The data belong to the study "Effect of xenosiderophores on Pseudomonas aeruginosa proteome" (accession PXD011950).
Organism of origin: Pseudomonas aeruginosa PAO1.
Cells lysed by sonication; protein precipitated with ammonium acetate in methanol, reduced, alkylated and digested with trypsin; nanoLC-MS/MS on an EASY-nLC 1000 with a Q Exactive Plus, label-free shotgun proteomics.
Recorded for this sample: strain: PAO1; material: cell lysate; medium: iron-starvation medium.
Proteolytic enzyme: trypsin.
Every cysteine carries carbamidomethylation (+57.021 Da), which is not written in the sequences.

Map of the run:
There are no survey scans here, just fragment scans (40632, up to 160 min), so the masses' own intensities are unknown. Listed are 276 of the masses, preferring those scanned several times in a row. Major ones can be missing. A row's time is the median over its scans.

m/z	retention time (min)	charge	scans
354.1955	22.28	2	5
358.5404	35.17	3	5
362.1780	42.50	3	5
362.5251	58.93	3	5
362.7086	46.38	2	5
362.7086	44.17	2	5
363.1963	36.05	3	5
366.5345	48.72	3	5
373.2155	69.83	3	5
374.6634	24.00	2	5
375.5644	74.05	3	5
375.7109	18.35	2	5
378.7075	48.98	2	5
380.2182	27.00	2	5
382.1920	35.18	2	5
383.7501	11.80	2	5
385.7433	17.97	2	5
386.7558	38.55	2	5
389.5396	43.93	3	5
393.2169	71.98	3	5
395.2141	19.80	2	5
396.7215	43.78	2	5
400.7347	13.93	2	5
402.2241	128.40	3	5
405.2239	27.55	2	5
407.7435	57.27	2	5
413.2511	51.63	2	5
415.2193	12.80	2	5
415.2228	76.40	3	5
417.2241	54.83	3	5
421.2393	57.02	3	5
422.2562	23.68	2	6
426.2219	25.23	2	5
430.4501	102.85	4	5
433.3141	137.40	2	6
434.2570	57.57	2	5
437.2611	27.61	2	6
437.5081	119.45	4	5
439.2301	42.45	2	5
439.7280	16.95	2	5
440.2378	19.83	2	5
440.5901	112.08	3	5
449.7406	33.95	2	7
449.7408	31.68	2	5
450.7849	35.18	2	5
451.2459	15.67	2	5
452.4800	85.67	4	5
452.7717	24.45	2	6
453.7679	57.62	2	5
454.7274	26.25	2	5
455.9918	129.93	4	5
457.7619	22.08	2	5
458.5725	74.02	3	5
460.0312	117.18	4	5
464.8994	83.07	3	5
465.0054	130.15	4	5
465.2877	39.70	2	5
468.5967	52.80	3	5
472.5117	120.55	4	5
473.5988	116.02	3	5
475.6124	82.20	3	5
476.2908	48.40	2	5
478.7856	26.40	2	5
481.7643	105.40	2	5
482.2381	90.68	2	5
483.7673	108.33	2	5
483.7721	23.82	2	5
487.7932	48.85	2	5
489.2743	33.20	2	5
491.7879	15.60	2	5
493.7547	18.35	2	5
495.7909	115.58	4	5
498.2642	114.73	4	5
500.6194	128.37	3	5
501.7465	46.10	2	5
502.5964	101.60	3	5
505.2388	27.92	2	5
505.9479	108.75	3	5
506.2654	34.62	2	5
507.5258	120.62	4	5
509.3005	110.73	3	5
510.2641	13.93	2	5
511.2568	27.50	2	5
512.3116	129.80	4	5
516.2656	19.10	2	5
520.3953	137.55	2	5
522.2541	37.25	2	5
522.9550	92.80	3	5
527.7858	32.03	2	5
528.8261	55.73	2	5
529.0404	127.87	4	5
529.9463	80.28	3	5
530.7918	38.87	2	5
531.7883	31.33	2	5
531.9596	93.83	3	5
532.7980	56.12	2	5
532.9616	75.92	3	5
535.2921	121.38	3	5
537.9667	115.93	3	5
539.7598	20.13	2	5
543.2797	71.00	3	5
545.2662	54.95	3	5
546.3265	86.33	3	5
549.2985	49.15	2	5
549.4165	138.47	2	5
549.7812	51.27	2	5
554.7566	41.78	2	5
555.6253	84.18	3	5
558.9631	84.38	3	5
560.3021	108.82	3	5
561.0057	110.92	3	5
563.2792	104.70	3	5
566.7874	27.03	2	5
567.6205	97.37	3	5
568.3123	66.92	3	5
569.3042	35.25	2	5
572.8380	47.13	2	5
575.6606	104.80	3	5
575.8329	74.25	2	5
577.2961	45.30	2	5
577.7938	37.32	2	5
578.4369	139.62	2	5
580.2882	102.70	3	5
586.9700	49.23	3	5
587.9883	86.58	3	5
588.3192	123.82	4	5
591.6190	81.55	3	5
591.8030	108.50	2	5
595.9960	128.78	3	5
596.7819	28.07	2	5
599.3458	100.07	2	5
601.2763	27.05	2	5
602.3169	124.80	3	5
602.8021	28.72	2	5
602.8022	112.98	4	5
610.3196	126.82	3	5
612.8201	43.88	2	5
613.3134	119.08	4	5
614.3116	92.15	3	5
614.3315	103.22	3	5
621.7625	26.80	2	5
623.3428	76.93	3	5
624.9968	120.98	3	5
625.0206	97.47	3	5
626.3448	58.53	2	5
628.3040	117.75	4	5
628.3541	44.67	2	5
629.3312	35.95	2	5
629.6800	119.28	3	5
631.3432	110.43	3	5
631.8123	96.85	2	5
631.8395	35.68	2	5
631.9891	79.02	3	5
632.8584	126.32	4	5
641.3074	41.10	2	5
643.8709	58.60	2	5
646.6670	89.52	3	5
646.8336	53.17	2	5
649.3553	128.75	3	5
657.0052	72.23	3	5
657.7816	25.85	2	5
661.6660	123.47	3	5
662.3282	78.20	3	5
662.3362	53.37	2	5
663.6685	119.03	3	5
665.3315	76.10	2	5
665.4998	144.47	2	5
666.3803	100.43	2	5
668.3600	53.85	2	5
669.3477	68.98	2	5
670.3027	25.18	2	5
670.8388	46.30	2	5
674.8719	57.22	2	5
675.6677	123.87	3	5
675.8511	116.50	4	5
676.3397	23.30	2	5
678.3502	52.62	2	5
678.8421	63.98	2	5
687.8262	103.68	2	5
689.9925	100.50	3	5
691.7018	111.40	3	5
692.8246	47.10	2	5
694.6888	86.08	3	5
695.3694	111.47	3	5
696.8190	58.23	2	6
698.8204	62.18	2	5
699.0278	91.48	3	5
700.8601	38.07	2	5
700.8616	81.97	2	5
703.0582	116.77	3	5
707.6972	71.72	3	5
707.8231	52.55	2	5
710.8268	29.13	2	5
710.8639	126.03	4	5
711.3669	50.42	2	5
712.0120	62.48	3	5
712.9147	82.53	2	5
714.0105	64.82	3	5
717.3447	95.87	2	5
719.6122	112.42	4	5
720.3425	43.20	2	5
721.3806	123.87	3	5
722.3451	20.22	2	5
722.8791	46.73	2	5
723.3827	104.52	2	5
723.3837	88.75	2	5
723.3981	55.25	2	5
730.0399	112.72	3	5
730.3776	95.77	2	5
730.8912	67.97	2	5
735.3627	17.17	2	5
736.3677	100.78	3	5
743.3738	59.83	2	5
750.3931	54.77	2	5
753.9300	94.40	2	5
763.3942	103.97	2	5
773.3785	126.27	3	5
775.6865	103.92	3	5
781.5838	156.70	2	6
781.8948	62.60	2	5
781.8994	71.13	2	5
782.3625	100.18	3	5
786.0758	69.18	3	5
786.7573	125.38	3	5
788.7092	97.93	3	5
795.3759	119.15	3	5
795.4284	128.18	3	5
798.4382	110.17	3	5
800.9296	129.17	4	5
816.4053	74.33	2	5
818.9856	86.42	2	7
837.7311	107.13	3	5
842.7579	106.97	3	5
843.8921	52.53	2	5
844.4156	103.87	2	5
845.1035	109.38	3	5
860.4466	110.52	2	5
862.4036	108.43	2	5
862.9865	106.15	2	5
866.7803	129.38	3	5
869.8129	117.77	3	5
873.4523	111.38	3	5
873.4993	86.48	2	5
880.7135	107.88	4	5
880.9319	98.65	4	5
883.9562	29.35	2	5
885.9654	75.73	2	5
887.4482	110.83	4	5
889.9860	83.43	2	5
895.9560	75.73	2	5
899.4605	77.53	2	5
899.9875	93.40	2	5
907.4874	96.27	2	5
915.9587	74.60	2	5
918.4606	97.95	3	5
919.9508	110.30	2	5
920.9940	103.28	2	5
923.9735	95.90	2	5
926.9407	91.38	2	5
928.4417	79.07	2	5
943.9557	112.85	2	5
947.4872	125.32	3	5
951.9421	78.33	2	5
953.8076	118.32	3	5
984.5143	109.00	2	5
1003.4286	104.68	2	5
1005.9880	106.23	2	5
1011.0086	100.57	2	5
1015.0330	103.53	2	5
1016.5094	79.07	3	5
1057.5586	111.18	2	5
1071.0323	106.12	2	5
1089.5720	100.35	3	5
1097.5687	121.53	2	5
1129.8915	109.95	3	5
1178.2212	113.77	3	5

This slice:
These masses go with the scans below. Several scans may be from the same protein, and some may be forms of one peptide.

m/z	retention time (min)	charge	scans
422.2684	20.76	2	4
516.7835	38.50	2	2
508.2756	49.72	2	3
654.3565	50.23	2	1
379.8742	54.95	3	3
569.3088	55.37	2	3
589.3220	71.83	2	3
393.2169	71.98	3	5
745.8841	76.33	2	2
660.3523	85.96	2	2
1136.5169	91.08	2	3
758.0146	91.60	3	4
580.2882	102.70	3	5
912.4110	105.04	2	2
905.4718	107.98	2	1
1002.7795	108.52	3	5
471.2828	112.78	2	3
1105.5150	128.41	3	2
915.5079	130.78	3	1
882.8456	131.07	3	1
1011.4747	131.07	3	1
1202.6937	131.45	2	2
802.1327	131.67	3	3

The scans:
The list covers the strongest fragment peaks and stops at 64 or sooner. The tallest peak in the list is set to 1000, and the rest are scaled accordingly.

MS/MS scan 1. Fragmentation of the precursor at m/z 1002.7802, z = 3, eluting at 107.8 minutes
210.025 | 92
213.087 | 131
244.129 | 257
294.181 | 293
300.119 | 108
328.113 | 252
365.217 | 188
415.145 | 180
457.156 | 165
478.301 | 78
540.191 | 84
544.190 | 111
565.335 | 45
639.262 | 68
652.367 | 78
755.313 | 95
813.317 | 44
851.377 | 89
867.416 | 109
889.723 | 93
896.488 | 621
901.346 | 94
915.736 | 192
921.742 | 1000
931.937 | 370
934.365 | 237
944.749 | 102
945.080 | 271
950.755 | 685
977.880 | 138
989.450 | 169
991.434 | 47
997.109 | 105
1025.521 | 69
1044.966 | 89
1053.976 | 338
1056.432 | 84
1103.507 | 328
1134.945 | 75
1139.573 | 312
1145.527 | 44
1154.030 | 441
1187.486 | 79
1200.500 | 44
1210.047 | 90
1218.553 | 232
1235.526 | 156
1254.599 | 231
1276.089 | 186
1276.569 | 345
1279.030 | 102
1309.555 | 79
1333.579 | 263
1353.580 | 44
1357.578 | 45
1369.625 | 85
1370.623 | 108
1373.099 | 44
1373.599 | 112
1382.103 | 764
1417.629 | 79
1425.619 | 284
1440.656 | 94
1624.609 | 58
Peak labels:
294.18  y2 +FK
365.22  y3 +A
478.30  y4 +L
565.34  y5 +S
652.37  y6 +S
896.49  y8 +PF
1025.52  y9 +E
1139.57  y10 +N
1254.60  y11 +D
1369.63  y12 +D
1440.66  y13 +A
867.42  y15²⁺ +RH
931.94  y16²⁺ +E
989.45  y17²⁺ +D
1053.98  y18²⁺ +E
1103.51  y19²⁺ +V
1154.03  y20²⁺ +T
1218.55  y21²⁺ +E
1333.58  y23²⁺ +DD
1382.10  y24²⁺ +P
921.74  y24³⁺
1425.62  y25²⁺ +S
950.76  y25³⁺
244.13  b3 +GVS
1044.97  y18-H2O²⁺
1145.53  y20-NH3²⁺
1210.05  y21-NH3²⁺
1373.10  y24-H2O²⁺
1373.60  y24-NH3²⁺
997.11  precursor-NH3³⁺
213.09  PD internal
300.12  SPD internal
328.11  PDD internal
415.15  SPDD internal
457.16  PDDE internal
1370.62  y12 M+1
Candidate peptides: {"GVSPDDETVEDERHADDNEPFSSLAFK": 0.99}

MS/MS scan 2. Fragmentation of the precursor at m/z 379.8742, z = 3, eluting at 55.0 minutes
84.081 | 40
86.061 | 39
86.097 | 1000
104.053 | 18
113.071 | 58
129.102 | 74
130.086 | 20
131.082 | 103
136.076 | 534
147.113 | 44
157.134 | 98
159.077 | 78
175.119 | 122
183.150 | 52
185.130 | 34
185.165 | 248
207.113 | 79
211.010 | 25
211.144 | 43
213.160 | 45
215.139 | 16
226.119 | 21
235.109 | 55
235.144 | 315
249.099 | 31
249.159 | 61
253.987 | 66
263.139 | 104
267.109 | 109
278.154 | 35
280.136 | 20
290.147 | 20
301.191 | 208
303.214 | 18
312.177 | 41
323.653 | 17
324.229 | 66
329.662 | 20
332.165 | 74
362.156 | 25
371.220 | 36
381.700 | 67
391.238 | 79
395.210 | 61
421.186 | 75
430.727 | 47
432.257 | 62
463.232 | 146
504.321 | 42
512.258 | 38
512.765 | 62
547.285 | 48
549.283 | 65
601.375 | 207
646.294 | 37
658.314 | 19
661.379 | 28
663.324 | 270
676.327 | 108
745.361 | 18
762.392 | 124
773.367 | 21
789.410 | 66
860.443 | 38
Peak labels:
175.12  y1 +R
290.15  y2 +D
421.19  y3 +M
549.28  y4 +K
663.32  y5 +N
332.17  y5²⁺
762.39  y6 +V
381.70  y6²⁺
463.23  y7²⁺ +Y
512.77  y8²⁺ +V
213.16  b2 +IV
646.29  y5-NH3
323.65  y5-NH3²⁺
745.36  y6-NH3
185.17  a2
235.14  VY-CO internal
263.14  VY internal
84.08  immonium K-NH3
86.10  immonium L/I
104.05  immonium M
136.08  immonium Y
Candidate peptides: {"IVYVNKMDR": 0.99}

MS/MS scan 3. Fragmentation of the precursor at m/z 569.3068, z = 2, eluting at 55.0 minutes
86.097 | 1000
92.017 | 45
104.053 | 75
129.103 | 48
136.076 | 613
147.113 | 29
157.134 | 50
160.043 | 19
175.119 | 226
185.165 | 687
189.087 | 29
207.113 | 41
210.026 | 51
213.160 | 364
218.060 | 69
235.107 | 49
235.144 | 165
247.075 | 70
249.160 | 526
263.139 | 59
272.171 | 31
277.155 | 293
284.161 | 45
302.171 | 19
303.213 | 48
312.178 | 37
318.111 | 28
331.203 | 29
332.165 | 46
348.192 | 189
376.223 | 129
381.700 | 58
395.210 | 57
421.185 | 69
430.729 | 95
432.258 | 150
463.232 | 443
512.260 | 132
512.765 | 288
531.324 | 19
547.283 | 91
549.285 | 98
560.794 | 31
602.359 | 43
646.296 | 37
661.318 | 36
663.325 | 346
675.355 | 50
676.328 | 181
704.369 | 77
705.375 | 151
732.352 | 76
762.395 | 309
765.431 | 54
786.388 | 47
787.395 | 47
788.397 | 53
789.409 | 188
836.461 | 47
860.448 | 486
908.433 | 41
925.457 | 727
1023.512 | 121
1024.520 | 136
The same neutral mass as scan 2, at another charge and at about the same time. Recurring here: scan 2's y3, y4, y5, y5²⁺, y6, y6²⁺, y7²⁺ and y8²⁺.
Peak labels:
175.12  y1 +R
421.19  y3 +MD
549.29  y4 +K
663.33  y5 +N
332.17  y5²⁺
762.40  y6 +V
381.70  y6²⁺
925.46  y7 +Y
463.23  y7²⁺
1024.52  y8 +V
512.77  y8²⁺
213.16  b2 +IV
376.22  b3 +Y
646.30  y5-NH3
908.43  y7-NH3
185.17  a2
560.79  precursor-NH3²⁺
235.14  VY-CO internal
247.08  MD internal
263.14  VY internal
86.10  immonium L/I
104.05  immonium M
136.08  immonium Y
Candidate peptides: {"IVYVNKMDR": 0.99}

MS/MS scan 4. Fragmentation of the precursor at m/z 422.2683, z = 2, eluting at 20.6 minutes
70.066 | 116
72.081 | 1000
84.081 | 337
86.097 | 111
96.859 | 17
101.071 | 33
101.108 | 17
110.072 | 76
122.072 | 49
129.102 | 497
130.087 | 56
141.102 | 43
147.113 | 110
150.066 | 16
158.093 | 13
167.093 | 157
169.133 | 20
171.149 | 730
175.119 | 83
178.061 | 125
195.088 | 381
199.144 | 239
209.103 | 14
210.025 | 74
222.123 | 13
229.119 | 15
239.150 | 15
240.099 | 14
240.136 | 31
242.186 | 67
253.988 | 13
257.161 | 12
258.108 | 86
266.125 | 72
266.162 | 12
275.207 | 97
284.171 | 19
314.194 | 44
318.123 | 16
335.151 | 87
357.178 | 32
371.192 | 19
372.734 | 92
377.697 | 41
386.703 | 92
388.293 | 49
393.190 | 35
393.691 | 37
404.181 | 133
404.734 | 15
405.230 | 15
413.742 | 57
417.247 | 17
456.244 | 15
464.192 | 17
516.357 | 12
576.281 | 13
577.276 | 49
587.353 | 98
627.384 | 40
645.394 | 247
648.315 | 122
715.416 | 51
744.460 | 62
Peak labels:
147.11  y1 +K
275.21  y2 +K
388.29  y3 +I
516.36  y4 +Q
645.39  y5 +E
744.46  y6 +V
372.73  y6²⁺
199.14  b2 +VV
456.24  b4 +EQ
129.10  y1-H2O
130.09  y1-NH3
627.38  y5-H2O
314.19  y5-H2O²⁺
171.15  a2
229.12  VE internal
240.10  EQ-H2O internal
242.19  IK internal
258.11  EQ internal
357.18  VEQ internal
371.19  EQI internal
72.08  immonium V
84.08  immonium K-NH3
86.10  immonium L/I
101.07  immonium Q
101.11  immonium K
Candidate peptides: {"VVEQIKK": 0.99}
Another precursor seems to contribute: GHALECR [z=2] - y1 175.12, b2 195.09, b3 266.13, y2 335.15, y3 464.19, y4 577.28, y5 648.32

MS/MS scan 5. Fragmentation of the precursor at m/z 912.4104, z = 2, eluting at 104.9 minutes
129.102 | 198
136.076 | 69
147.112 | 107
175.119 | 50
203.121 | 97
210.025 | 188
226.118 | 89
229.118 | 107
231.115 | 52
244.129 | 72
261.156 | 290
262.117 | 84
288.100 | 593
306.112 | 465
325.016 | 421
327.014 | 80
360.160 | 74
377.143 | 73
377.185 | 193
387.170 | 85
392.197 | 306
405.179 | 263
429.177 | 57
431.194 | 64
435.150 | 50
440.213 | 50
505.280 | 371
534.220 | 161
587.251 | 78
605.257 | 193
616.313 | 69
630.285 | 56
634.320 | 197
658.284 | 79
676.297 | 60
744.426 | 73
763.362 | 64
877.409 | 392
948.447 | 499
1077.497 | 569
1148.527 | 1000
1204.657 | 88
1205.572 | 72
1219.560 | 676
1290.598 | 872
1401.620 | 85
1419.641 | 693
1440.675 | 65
Peak labels:
147.11  y1 +K
261.16  y2 +N
392.20  y3 +M
505.28  y4 +L
634.32  y5 +E
763.36  y6 +E
877.41  y7 +N
948.45  y8 +A
1077.50  y9 +E
1148.53  y10 +A
1219.56  y11 +A
1290.60  y12 +A
1419.64  y13 +E
306.11  b3 +SSM
405.18  b4 +V
534.22  b5 +E
605.26  b6 +A
676.30  b7 +A
129.10  y1-H2O
244.13  y2-NH3
616.31  y5-H2O
1401.62  y13-H2O
288.10  b3-H2O
387.17  b4-H2O
587.25  b6-H2O
658.28  b7-H2O
377.19  a4
203.12  MV-CO internal
229.12  VE internal
231.12  MV internal
360.16  MVE internal
431.19  MVEA internal
Candidate peptides: {"SSMVEAAAEANEELMNK": 0.99}

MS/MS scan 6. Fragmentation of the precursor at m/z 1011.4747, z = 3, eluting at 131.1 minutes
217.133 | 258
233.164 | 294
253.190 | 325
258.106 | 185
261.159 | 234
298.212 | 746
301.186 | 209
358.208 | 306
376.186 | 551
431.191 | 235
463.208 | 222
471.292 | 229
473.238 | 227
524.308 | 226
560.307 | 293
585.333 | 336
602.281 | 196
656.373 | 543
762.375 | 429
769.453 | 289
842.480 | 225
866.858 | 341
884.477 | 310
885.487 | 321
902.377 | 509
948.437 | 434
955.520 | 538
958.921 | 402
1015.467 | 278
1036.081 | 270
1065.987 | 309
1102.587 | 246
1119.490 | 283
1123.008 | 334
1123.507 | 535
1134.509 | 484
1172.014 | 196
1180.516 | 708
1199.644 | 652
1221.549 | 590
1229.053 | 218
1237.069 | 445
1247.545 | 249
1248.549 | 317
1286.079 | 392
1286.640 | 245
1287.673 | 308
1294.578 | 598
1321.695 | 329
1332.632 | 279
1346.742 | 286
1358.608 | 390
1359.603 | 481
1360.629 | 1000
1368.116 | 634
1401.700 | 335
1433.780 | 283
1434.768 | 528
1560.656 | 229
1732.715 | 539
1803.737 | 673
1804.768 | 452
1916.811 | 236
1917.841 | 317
Peak labels:
463.21  y3 +CQR
762.38  y5 +WL
948.44  y7 +GE
1134.51  y8 +W
1221.55  y9 +S
1358.61  y10 +H
1560.66  y12 +SD
1732.72  y14 +GD
866.86  y14²⁺
1803.74  y15 +A
902.38  y15²⁺
1916.81  y16 +L
958.92  y16²⁺
1015.47  y17²⁺ +L
1065.99  y18²⁺ +T
1123.01  y19²⁺ +N
1180.52  y20²⁺ +D
1237.07  y21²⁺ +L
1294.58  y22²⁺ +D
1368.12  y23²⁺ +F
298.21  b3 +LAL
560.31  b5 +FD
1229.05  b22²⁺
1172.01  y20-NH3²⁺
1286.08  y22-NH3²⁺
1359.60  y23-NH3²⁺
233.16  LF-CO internal
261.16  LF internal
376.19  LFD internal
1123.51  y19²⁺ M+1
Candidate peptides: {"LALFDLDNTLLAGDSDHSWGEWLCQR": 0.99}

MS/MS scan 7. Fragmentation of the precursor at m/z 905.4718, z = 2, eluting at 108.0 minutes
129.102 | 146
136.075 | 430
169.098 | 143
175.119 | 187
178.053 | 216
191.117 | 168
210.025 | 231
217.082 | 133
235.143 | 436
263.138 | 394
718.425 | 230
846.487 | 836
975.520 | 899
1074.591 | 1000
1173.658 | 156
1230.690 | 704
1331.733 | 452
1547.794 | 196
Peak labels:
175.12  y1 +R
718.43  y6
846.49  y8 +GA
975.52  y9 +E
1074.59  y10 +V
1173.66  y11 +V
1230.69  y12 +G
1331.73  y13 +T
1547.79  y15 +SE
263.14  b2 +YV
235.14  a2
217.08  SE internal
136.08  immonium Y
Candidate peptides: {"YVSETGVVEGASPFLVR": 0.99}

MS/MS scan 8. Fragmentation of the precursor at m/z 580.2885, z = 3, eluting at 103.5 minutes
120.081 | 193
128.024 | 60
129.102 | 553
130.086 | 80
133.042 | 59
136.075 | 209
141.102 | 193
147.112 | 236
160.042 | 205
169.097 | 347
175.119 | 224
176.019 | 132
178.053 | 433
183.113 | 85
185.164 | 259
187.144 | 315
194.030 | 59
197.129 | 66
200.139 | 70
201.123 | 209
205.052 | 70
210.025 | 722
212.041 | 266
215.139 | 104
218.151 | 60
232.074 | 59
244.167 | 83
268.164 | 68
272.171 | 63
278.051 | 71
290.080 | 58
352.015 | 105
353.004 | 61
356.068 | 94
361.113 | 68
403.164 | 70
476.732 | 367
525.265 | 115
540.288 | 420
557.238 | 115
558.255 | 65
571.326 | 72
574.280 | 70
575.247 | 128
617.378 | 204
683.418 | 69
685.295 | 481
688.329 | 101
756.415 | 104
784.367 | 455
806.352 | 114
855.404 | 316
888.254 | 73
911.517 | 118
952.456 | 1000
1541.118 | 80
Peak labels:
147.11  y1 +K
525.27  y5
685.30  y6 +C
784.37  y7 +V
855.40  y8 +A
952.46  y9 +P
476.73  y9²⁺
215.14  b2 +TL
575.25  b5 +ACE
688.33  b6 +I
129.10  y1-H2O
130.09  y1-NH3
197.13  b2-H2O
268.16  b3-H2O
557.24  b5-H2O
187.14  a2
574.28  precursor-H2O³⁺
141.10  PA-CO internal
169.10  PA internal
232.07  AC internal
290.08  CE internal
403.16  CEI internal
120.08  immonium F
133.04  immonium C(cam)
Candidate peptides: {"TLACEIVPAVCGSSFK": 0.99}

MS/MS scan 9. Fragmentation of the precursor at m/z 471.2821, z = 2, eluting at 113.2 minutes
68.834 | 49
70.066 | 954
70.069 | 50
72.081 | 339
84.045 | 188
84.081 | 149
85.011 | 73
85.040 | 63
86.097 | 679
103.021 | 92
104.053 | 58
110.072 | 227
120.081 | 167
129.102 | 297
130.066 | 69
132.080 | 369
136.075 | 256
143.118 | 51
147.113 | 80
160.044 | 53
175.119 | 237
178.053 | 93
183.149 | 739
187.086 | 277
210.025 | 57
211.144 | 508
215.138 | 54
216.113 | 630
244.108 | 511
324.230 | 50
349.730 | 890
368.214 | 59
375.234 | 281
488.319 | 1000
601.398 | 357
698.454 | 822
Peak labels:
175.12  y1 +R
375.23  y3 +SL
488.32  y4 +I
601.40  y5 +I
698.45  y6 +P
349.73  y6²⁺
244.11  b2 +GW
216.11  a2
183.15  PI-CO internal
211.14  PI internal
324.23  PII internal
70.07  immonium P
86.10  immonium L/I
Candidate peptides: {"GWPIISLR": 0.99}

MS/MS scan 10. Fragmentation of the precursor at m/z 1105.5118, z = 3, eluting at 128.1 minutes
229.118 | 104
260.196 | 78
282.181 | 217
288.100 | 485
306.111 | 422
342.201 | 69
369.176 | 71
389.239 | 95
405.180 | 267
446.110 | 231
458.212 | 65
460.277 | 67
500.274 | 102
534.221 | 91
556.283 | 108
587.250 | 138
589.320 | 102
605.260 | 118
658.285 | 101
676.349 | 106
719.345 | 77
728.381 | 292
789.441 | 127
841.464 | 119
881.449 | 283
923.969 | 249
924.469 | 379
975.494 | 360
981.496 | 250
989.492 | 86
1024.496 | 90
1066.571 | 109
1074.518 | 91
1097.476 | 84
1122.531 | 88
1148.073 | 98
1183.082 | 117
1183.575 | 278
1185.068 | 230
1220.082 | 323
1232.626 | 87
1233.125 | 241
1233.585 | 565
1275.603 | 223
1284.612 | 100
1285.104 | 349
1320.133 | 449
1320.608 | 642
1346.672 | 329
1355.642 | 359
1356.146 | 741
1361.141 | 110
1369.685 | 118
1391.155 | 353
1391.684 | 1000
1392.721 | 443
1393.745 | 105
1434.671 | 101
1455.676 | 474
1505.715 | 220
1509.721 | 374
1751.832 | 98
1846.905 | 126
Against scan 5, this peptide measures about 1490.71 Da heavier. Shared peaks include scan 5's b3, b4, b5 and b6.
Peak labels:
260.20  y2 +IK
389.24  y3 +E
460.28  y4 +A
589.32  y5 +E
676.35  y6 +S
789.44  y7 +L
975.49  y9 +GE
1233.59  y11 +EE
1346.67  y12 +L
1509.72  y13 +Y
1220.08  y21²⁺
1284.61  y22²⁺ +E
1320.13  y23²⁺ +A
1355.64  y24²⁺ +A
1391.16  y25²⁺ +A
1455.68  y26²⁺ +E
306.11  b3 +SSM
405.18  b4 +V
534.22  b5 +E
605.26  b6 +A
989.49  y17-H2O²⁺
1275.60  y22-H2O²⁺
288.10  b3-H2O
587.25  b6-H2O
658.29  b7-H2O
1097.48  b20-NH3²⁺
229.12  VE internal
1356.15  y24²⁺ M+1
Candidate peptides: {"SSMVEAAAEANEELMNKYLEEGELSEAEIK": 0.99}

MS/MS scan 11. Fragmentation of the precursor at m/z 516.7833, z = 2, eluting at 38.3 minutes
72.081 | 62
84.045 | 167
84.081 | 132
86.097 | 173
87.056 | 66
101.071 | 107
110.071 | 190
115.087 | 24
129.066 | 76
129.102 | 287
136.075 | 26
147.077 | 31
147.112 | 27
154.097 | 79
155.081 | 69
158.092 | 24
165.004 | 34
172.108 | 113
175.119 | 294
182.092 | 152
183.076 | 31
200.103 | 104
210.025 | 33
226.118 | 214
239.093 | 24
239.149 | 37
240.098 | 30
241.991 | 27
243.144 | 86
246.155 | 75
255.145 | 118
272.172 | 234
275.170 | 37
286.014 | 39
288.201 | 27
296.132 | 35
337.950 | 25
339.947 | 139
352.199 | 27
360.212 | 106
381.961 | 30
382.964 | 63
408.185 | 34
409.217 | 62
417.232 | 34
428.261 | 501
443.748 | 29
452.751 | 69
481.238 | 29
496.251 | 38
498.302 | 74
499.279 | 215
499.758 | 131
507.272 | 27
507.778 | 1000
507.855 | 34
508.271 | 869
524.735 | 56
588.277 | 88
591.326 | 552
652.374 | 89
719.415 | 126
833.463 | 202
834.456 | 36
Peak labels:
175.12  y1 +R
272.17  y2 +P
428.26  y4 +GV
591.33  y5 +Y
719.42  y6 +K
360.21  y6²⁺
833.46  y7 +N
417.23  y7²⁺
452.75  y8²⁺ +A
200.10  b2 +QA
158.09  y1-NH3
255.15  y2-NH3
182.09  b2-H2O
183.08  b2-NH3
296.13  b3-H2O
588.28  b5-NH3
101.07  a1
172.11  a2
507.78  precursor-H2O²⁺
508.27  precursor-NH3²⁺
243.14  NK internal
72.08  immonium V
84.05  immonium Q-NH3
84.08  immonium K-NH3
87.06  immonium N
136.08  immonium Y
Candidate peptides: {"QANKYGVPR": 0.99}

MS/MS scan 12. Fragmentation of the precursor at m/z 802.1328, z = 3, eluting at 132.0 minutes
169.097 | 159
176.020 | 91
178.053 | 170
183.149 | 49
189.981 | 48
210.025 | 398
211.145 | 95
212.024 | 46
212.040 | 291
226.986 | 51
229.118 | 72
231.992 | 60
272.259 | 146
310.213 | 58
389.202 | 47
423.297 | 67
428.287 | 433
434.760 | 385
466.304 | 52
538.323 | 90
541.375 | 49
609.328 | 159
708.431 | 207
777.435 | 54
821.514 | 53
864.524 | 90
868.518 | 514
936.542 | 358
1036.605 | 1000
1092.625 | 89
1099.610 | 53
Peak labels:
428.29  y4
541.38  y5 +I
868.52  y8 +PTE
434.76  y8²⁺
1036.61  y10 +PA
466.30  b5
864.52  b9
1092.63  b11 +ID
169.10  PA internal
183.15  PL-CO internal
211.15  PL internal
229.12  LD internal
310.21  VPL internal
423.30  PLVL internal
538.32  PLVLD internal
609.33  PAPTEI internal
Candidate peptides: {"GVPLVLDAVIDYLPAPTEIPAIK": 0.90}

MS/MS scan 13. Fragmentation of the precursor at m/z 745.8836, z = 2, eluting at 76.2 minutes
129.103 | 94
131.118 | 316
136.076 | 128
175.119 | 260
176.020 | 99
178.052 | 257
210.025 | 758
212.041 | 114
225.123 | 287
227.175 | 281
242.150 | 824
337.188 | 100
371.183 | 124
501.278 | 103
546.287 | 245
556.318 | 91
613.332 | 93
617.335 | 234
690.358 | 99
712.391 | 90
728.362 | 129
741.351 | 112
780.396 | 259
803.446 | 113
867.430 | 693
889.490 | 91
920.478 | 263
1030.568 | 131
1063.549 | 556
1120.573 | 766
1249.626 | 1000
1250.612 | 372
Peak labels:
175.12  y1 +R
617.34  y6
780.40  y7 +Y
867.43  y8 +S
1063.55  y10 +PV
1120.57  y11 +G
1249.63  y12 +E
242.15  b2 +LQ
225.12  b2-NH3
136.08  immonium Y
Candidate peptides: {"LQEGPVSYANAVSR": 0.99}

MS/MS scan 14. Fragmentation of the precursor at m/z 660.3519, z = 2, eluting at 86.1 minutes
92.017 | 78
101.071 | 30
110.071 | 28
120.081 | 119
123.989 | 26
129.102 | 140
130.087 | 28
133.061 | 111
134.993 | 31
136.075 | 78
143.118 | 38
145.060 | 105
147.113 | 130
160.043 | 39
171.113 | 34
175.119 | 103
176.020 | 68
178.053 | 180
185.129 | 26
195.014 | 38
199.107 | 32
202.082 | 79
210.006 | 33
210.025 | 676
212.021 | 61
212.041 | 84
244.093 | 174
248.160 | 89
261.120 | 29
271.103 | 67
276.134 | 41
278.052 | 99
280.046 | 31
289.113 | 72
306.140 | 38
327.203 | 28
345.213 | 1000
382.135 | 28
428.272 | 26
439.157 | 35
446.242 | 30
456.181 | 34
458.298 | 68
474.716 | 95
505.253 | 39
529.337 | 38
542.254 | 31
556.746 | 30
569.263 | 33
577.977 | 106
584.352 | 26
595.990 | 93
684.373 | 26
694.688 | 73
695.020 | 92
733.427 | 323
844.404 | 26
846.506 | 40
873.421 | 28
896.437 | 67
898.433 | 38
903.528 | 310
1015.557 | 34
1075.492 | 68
Peak labels:
147.11  y1 +K
248.16  y2 +T
345.21  y3 +P
458.30  y4 +I
529.34  y5 +A
733.43  y7 +GF
846.51  y8 +I
903.53  y9 +G
145.06  b2 +SG
202.08  b3 +G
289.11  b4 +S
129.10  y1-H2O
130.09  y1-NH3
327.20  y3-H2O
271.10  b4-H2O
456.18  b6-H2O
569.26  b7-H2O
261.12  a4
143.12  GI-CO internal
171.11  GI internal
185.13  AI internal
199.11  PT internal
276.13  GFA internal
101.07  immonium Q
120.08  immonium F
Candidate peptides: {"SGGSQGIGFAIPTK": 0.99}

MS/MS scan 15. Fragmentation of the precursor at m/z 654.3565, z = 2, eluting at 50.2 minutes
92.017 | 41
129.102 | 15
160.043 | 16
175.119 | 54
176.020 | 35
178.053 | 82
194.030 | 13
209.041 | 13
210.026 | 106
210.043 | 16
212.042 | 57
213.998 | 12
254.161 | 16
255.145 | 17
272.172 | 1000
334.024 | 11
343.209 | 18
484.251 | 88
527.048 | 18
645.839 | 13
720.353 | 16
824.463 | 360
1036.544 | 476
Peak labels:
175.12  y1 +R
272.17  y2 +P
484.25  y4 +PD
343.21  b3 +VSR
824.46  b8
1036.54  b10 +PD
254.16  y2-H2O
255.15  y2-NH3
645.84  precursor-NH3²⁺
Candidate peptides: {"VSRPVAVDPDPR": 0.90}

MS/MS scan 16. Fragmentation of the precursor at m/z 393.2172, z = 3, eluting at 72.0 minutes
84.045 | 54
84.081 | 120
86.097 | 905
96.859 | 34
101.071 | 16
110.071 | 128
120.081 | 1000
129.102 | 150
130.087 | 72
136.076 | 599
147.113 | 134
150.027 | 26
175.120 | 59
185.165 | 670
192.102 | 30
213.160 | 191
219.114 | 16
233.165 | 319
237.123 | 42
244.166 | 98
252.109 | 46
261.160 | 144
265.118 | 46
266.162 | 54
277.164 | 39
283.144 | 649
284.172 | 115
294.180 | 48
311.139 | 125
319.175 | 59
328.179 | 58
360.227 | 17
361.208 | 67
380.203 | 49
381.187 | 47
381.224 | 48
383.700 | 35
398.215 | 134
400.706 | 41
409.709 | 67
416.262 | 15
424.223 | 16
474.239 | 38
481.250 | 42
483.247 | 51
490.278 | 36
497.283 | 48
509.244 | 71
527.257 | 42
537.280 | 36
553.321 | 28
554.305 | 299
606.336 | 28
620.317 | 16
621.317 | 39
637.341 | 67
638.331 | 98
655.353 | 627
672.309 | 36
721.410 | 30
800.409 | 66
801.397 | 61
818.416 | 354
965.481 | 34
Peak labels:
147.11  y1 +K
284.17  y2 +H
398.22  y3 +N
497.28  y4 +V
554.31  y5 +G
655.35  y6 +T
328.18  y6²⁺
818.42  y7 +Y
409.71  y7²⁺
965.48  y8 +F
483.25  y8²⁺
213.16  b2 +VL
360.23  b3 +F
129.10  y1-H2O
130.09  y1-NH3
266.16  y2-H2O
380.20  y3-H2O
381.19  y3-NH3
537.28  y5-NH3
637.34  y6-H2O
638.33  y6-NH3
319.18  y6-H2O²⁺
800.41  y7-H2O
801.40  y7-NH3
400.71  y7-H2O²⁺
474.24  y8-H2O²⁺
185.17  a2
233.17  LF-CO internal
237.12  YT-CO internal
252.11  NH internal
261.16  LF internal
265.12  YT internal
283.14  FY-CO internal
311.14  FY internal
424.22  LFY internal
84.08  immonium K-NH3
86.10  immonium L/I
110.07  immonium H
120.08  immonium F
136.08  immonium Y
Candidate peptides: {"VLFYTGVNHK": 0.99}

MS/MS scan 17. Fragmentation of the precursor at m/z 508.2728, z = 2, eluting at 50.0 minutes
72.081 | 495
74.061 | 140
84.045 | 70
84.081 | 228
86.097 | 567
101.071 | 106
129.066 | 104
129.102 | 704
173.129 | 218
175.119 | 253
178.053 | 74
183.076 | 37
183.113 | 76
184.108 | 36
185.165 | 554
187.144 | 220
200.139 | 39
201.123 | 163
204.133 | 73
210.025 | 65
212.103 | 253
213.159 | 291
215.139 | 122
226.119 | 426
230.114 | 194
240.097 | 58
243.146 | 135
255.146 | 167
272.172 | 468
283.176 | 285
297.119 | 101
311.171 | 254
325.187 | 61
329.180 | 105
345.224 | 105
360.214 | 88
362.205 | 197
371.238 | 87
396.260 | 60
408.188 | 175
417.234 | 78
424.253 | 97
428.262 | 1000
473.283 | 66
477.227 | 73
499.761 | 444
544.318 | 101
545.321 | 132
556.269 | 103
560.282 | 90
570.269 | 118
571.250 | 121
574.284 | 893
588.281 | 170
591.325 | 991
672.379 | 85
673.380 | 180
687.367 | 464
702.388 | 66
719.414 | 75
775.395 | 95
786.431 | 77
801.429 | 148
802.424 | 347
Relative to scan 11, the neutral mass is about 17.02 Da lighter. Recurring here: scan 11's y1, y2, y4, y5, y6, y6²⁺ and y7²⁺. Moved by the same mass: scan 11's b2 to 183.08.
Peak labels:
175.12  y1 +R
272.17  y2 +P
371.24  y3 +V
428.26  y4 +G
591.33  y5 +Y
719.41  y6 +K
360.21  y6²⁺
417.23  y7²⁺ +N
183.08  b2 +[-17.0265]-QA
297.12  b3 +N
588.28  b5 +KY
255.15  y2-NH3
702.39  y6-NH3
408.19  b4-NH3
570.27  b5-H2O
571.25  b5-NH3
84.05  a1
560.28  a5
499.76  precursor-NH3²⁺
72.08  immonium V
84.08  immonium K-NH3
101.07  immonium Q
Candidate peptides: {"[-17.0265]-QANKYGVPR": 0.90}

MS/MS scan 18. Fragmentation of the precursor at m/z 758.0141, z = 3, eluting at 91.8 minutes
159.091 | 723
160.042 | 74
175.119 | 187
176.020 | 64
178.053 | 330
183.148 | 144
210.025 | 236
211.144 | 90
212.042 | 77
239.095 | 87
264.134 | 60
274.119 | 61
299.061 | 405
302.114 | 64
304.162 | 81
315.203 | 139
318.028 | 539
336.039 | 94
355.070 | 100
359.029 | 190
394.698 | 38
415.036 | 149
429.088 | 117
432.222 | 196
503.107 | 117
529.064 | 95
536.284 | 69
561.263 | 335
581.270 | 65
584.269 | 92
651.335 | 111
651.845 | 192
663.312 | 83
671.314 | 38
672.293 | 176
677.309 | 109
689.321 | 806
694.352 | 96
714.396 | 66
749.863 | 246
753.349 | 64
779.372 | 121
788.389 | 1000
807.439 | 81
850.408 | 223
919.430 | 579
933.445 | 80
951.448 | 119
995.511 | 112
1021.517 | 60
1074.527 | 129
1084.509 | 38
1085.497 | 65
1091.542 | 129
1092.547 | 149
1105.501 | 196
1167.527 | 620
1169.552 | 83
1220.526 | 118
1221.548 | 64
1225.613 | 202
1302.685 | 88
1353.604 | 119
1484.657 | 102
Peak labels:
175.12  y1 +R
304.16  y2 +E
432.22  y3 +Q
561.26  y4 +E
689.32  y5 +Q
788.39  y6 +V
394.70  y6²⁺
919.43  y7 +M
1105.50  y8 +W
1220.53  y9 +D
536.28  b5
779.37  b8 +DGA
850.41  b9 +A
951.45  b10 +T
1167.53  b12 +TD
584.27  b12²⁺
1353.60  b13 +W
677.31  b13²⁺
1484.66  b14 +M
671.31  y5-H2O
672.29  y5-NH3
933.45  b10-H2O
274.12  DW-CO internal
302.11  DW internal
159.09  immonium W
Candidate peptides: {"LGEVHDGAATTDWMVQEQER": 0.99}

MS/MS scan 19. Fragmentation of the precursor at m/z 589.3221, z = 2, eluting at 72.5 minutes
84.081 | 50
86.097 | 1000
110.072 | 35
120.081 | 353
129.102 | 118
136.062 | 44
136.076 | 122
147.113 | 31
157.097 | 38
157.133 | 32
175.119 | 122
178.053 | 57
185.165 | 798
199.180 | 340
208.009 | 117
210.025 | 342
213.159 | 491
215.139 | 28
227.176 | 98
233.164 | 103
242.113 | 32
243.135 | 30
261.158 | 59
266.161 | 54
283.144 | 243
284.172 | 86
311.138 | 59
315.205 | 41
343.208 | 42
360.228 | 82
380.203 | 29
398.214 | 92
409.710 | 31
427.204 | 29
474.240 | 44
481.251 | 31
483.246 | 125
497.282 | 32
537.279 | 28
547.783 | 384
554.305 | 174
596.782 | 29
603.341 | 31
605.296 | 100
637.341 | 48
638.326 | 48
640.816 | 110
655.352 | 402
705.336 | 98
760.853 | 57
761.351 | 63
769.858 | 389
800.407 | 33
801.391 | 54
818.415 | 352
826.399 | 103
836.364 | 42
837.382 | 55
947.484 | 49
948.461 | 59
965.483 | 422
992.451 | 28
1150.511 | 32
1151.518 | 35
Same neutral mass as scan 16, in a different charge state. Shared peaks include that scan's y3, y4, y5, y6, y7, y7²⁺, y8 and y8²⁺.
Peak labels:
147.11  y1 +K
284.17  y2 +H
398.21  y3 +N
497.28  y4 +V
554.31  y5 +G
655.35  y6 +T
818.42  y7 +Y
409.71  y7²⁺
965.48  y8 +F
483.25  y8²⁺
213.16  b2 +VL
360.23  b3 +F
129.10  y1-H2O
266.16  y2-H2O
380.20  y3-H2O
537.28  y5-NH3
637.34  y6-H2O
638.33  y6-NH3
800.41  y7-H2O
801.39  y7-NH3
948.46  y8-NH3
474.24  y8-H2O²⁺
185.17  a2
157.10  GV internal
233.16  LF-CO internal
261.16  LF internal
283.14  FY-CO internal
311.14  FY internal
84.08  immonium K-NH3
86.10  immonium L/I
110.07  immonium H
120.08  immonium F
136.08  immonium Y
Candidate peptides: {"VLFYTGVNHK": 0.99}

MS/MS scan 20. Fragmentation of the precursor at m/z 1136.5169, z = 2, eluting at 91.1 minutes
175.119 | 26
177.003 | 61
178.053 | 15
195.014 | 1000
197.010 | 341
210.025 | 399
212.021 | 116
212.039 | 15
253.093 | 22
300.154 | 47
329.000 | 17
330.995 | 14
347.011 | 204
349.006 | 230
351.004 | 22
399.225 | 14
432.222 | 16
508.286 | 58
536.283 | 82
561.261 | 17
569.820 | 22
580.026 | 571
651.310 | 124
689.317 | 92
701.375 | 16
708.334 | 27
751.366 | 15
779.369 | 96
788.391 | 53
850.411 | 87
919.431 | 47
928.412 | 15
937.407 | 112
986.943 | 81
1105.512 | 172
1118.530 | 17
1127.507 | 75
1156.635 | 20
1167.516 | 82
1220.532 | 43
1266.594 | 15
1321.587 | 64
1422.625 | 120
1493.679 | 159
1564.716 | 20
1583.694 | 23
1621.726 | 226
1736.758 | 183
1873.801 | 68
The same neutral mass as scan 18, in a different charge state. Recurring here: that scan's y1, y3, y4, y5, y6, y7, y8 and y9.
Peak labels:
175.12  y1 +R
432.22  y3 +QE
561.26  y4 +E
689.32  y5 +Q
788.39  y6 +V
919.43  y7 +M
1105.51  y8 +W
1220.53  y9 +D
1321.59  y10 +T
1422.63  y11 +T
1493.68  y12 +A
1564.72  y13 +A
1621.73  y14 +G
1736.76  y15 +D
1873.80  y16 +H
937.41  y16²⁺
986.94  y17²⁺ +V
300.15  b3 +LGE
399.23  b4 +V
536.28  b5 +H
651.31  b6 +D
708.33  b7 +G
779.37  b8 +A
850.41  b9 +A
1167.52  b12 +TTD
1583.69  b15 +WMV
928.41  y16-H2O²⁺
508.29  a5
1127.51  precursor-H2O²⁺
253.09  HD internal
Candidate peptides: {"LGEVHDGAATTDWMVQEQER": 0.99}

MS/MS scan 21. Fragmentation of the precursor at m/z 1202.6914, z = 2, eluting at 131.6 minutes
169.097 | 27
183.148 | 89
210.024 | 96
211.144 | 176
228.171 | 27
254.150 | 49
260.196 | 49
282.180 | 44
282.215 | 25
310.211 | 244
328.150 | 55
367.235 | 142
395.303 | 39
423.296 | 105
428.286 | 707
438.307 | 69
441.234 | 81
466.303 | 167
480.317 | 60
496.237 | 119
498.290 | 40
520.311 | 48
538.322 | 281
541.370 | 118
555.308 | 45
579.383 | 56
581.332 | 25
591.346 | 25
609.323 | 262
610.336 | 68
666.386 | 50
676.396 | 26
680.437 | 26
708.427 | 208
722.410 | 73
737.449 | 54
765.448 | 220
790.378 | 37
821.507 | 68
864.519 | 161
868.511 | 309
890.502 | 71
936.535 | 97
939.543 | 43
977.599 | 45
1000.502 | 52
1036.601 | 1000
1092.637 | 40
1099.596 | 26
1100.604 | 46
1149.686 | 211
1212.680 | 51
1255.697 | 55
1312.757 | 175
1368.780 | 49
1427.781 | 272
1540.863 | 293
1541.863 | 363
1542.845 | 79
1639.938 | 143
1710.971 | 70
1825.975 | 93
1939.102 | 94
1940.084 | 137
The same neutral mass as scan 12, in a different charge state and at about the same time. Shared peaks include scan 12's b5, b9, b11, y4, y5, y8 and y10.
Peak labels:
260.20  y2 +IK
428.29  y4 +PA
541.37  y5 +I
868.51  y8 +PTE
939.54  y9 +A
1036.60  y10 +P
1149.69  y11 +L
1312.76  y12 +Y
1427.78  y13 +D
1540.86  y14 +I
1639.94  y15 +V
1710.97  y16 +A
1825.98  y17 +D
1939.10  y18 +L
254.15  b3 +GVP
367.24  b4 +L
466.30  b5 +V
579.38  b6 +L
765.45  b8 +DA
864.52  b9 +V
977.60  b10 +I
1092.64  b11 +D
1255.70  b12 +Y
1368.78  b13 +L
676.40  b7-H2O
438.31  a5
169.10  PA internal
183.15  PL-CO internal
211.14  PL internal
282.18  LPA internal
310.21  VPL internal
328.15  PTE internal
423.30  PLVL internal
441.23  PTEI internal
496.24  PAPTE internal
538.32  PLVLD internal
609.32  PAPTEI internal
1541.86  y14 M+1
Candidate peptides: {"GVPLVLDAVIDYLPAPTEIPAIK": 0.99}

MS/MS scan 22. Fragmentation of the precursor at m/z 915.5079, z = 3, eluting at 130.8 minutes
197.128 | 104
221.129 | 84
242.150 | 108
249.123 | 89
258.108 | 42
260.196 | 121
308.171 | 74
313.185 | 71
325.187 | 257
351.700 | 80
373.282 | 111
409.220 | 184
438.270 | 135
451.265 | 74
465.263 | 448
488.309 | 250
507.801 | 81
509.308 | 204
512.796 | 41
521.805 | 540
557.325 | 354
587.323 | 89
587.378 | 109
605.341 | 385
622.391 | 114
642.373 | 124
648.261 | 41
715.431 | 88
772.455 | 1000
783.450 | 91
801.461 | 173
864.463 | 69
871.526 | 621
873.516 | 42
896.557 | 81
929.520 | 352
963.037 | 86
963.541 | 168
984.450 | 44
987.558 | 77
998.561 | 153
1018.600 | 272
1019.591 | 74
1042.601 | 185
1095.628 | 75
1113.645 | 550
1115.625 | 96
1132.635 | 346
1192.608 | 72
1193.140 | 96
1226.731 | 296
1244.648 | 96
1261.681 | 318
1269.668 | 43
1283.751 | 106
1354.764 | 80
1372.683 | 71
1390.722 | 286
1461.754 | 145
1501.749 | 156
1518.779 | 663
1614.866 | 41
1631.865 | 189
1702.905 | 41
Peak labels:
260.20  y2 +IK
373.28  y3 +L
488.31  y4 +D
587.38  y5 +V
715.43  y6 +Q
772.46  y7 +G
871.53  y8 +V
1018.60  y9 +F
1132.64  y10 +N
1261.68  y11 +E
1390.72  y12 +E
1461.75  y13 +A
1518.78  y14 +G
1631.87  y15 +I
1702.91  y16 +A
308.17  b3 +LGH
409.22  b4 +T
605.34  b6 +PV
351.70  b7²⁺ +P
801.46  b8 +V
929.52  b9 +Q
465.26  b9²⁺
1042.60  b10 +L
521.81  b10²⁺
1113.65  b11 +A
557.33  b11²⁺
1226.73  b12 +I
1283.75  b13 +G
642.37  b13²⁺
1244.65  y11-NH3
1501.75  y14-NH3
587.32  b6-H2O
783.45  b8-H2O
512.80  b10-H2O²⁺
1095.63  b11-H2O
197.13  PV internal
242.15  QL internal
258.11  GAE internal
313.19  QLA internal
325.19  PVQ internal
438.27  PVQL internal
509.31  PVQLA internal
622.39  PVQLAI internal
Candidate peptides: {"LGHTPVPVQLAIGAEENFVGQVDLIK": 0.99}

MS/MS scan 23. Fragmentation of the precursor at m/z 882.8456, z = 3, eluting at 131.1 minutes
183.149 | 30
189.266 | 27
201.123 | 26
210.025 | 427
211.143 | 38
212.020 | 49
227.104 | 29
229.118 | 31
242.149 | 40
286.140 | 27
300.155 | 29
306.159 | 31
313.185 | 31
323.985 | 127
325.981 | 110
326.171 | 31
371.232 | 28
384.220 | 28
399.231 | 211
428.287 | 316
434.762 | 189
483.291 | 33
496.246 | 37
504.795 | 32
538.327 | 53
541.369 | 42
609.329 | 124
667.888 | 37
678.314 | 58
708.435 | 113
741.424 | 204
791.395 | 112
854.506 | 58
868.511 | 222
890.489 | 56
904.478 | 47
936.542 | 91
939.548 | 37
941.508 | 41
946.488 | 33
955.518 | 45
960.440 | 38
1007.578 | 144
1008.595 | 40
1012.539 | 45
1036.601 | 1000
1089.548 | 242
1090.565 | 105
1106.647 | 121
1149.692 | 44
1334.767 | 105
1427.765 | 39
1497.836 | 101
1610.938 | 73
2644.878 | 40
Relative to scan 12, this peptide measures about 242.14 Da heavier. Recurring here: scan 12's y4, y5, y8, y8²⁺ and y10. Moved by the same mass: scan 12's b5 to 708.44 (b7 here), b9 to 1106.65 (b11 here), b11 to 1334.77 (b13 here).
Peak labels:
428.29  y4
541.37  y5 +I
868.51  y8 +PTE
434.76  y8²⁺
939.55  y9 +A
1036.60  y10 +P
1149.69  y11 +L
1427.77  y13 +DY
399.23  b4
708.44  b7 +PLV
936.54  b9 +LD
1007.58  b10 +A
1106.65  b11 +V
1334.77  b13 +ID
667.89  b13²⁺
1497.84  b14 +Y
1610.94  b15 +L
904.48  y17-H2O²⁺
183.15  PL-CO internal
201.12  LD-CO internal
211.14  PL internal
229.12  LD internal
286.14  DAV internal
300.16  LDA internal
Candidate peptides: {"NKGVPLVLDAVIDYLPAPTEIPAIK": 0.99}

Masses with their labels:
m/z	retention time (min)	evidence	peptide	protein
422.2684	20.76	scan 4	VVEQIKK	fusA
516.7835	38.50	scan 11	QANKYGVPR	fusA
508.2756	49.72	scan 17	[-17.0265]-QANKYGVPR	fusA
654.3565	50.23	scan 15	VSRPVAVDPDPR	PA0335
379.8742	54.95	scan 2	IVYVNKMDR	fusA
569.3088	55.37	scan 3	IVYVNKMDR	fusA
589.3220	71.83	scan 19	VLFYTGVNHK	fusA
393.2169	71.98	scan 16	VLFYTGVNHK	fusA
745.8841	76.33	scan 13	LQEGPVSYANAVSR	Sulfatase N-terminal domain-containing protein (A0A3M5DI09)
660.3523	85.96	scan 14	SGGSQGIGFAIPTK	Sulfatase N-terminal domain-containing protein (A0A3M5DI09)
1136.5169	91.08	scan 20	LGEVHDGAATTDWMVQEQER	fusA
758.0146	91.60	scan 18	LGEVHDGAATTDWMVQEQER	fusA
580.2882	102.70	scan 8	TLACEIVPAVCGSSFK	fusA
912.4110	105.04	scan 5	SSMVEAAAEANEELMNK	fusA
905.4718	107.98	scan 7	YVSETGVVEGASPFLVR	Sulfatase N-terminal domain-containing protein (A0A3M5DI09)
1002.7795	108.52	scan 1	GVSPDDETVEDERHADDNEPFSSLAFK	fusA
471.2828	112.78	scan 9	GWPIISLR	PA0335
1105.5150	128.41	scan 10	SSMVEAAAEANEELMNKYLEEGELSEAEIK	fusA
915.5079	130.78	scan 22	LGHTPVPVQLAIGAEENFVGQVDLIK	fusA
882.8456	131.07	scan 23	NKGVPLVLDAVIDYLPAPTEIPAIK	fusA
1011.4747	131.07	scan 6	LALFDLDNTLLAGDSDHSWGEWLCQR	PA0335
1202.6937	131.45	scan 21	GVPLVLDAVIDYLPAPTEIPAIK	fusA
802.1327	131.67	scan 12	GVPLVLDAVIDYLPAPTEIPAIK	fusA

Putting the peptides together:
- Scans 1, 2, 3, 4, 5, 8, 10, 11, 12, 16, 17, 18, 19, 20, 21, 22 and 23: 12 peptides of Elongation factor G 1 (fusA, Q9HWD2). These scans cover residues 30-59, 129-146, 154-160, 162-187, 220-249 and 256-323 of its 706 residues.
- Scans 6, 9 and 15: 3 peptides of Histidinol-phosphatase (PA0335, Q9I6F6). These scans cover residues 3-28, 190-201 and 210-217 of its 217 residues.
- Scans 7, 13 and 14: 3 peptides of Sulfatase N-terminal domain-containing protein (ALP65_00900, A0A3M5DI09). These scans cover residues 48-61, 249-262 and 731-747 of its 747 residues.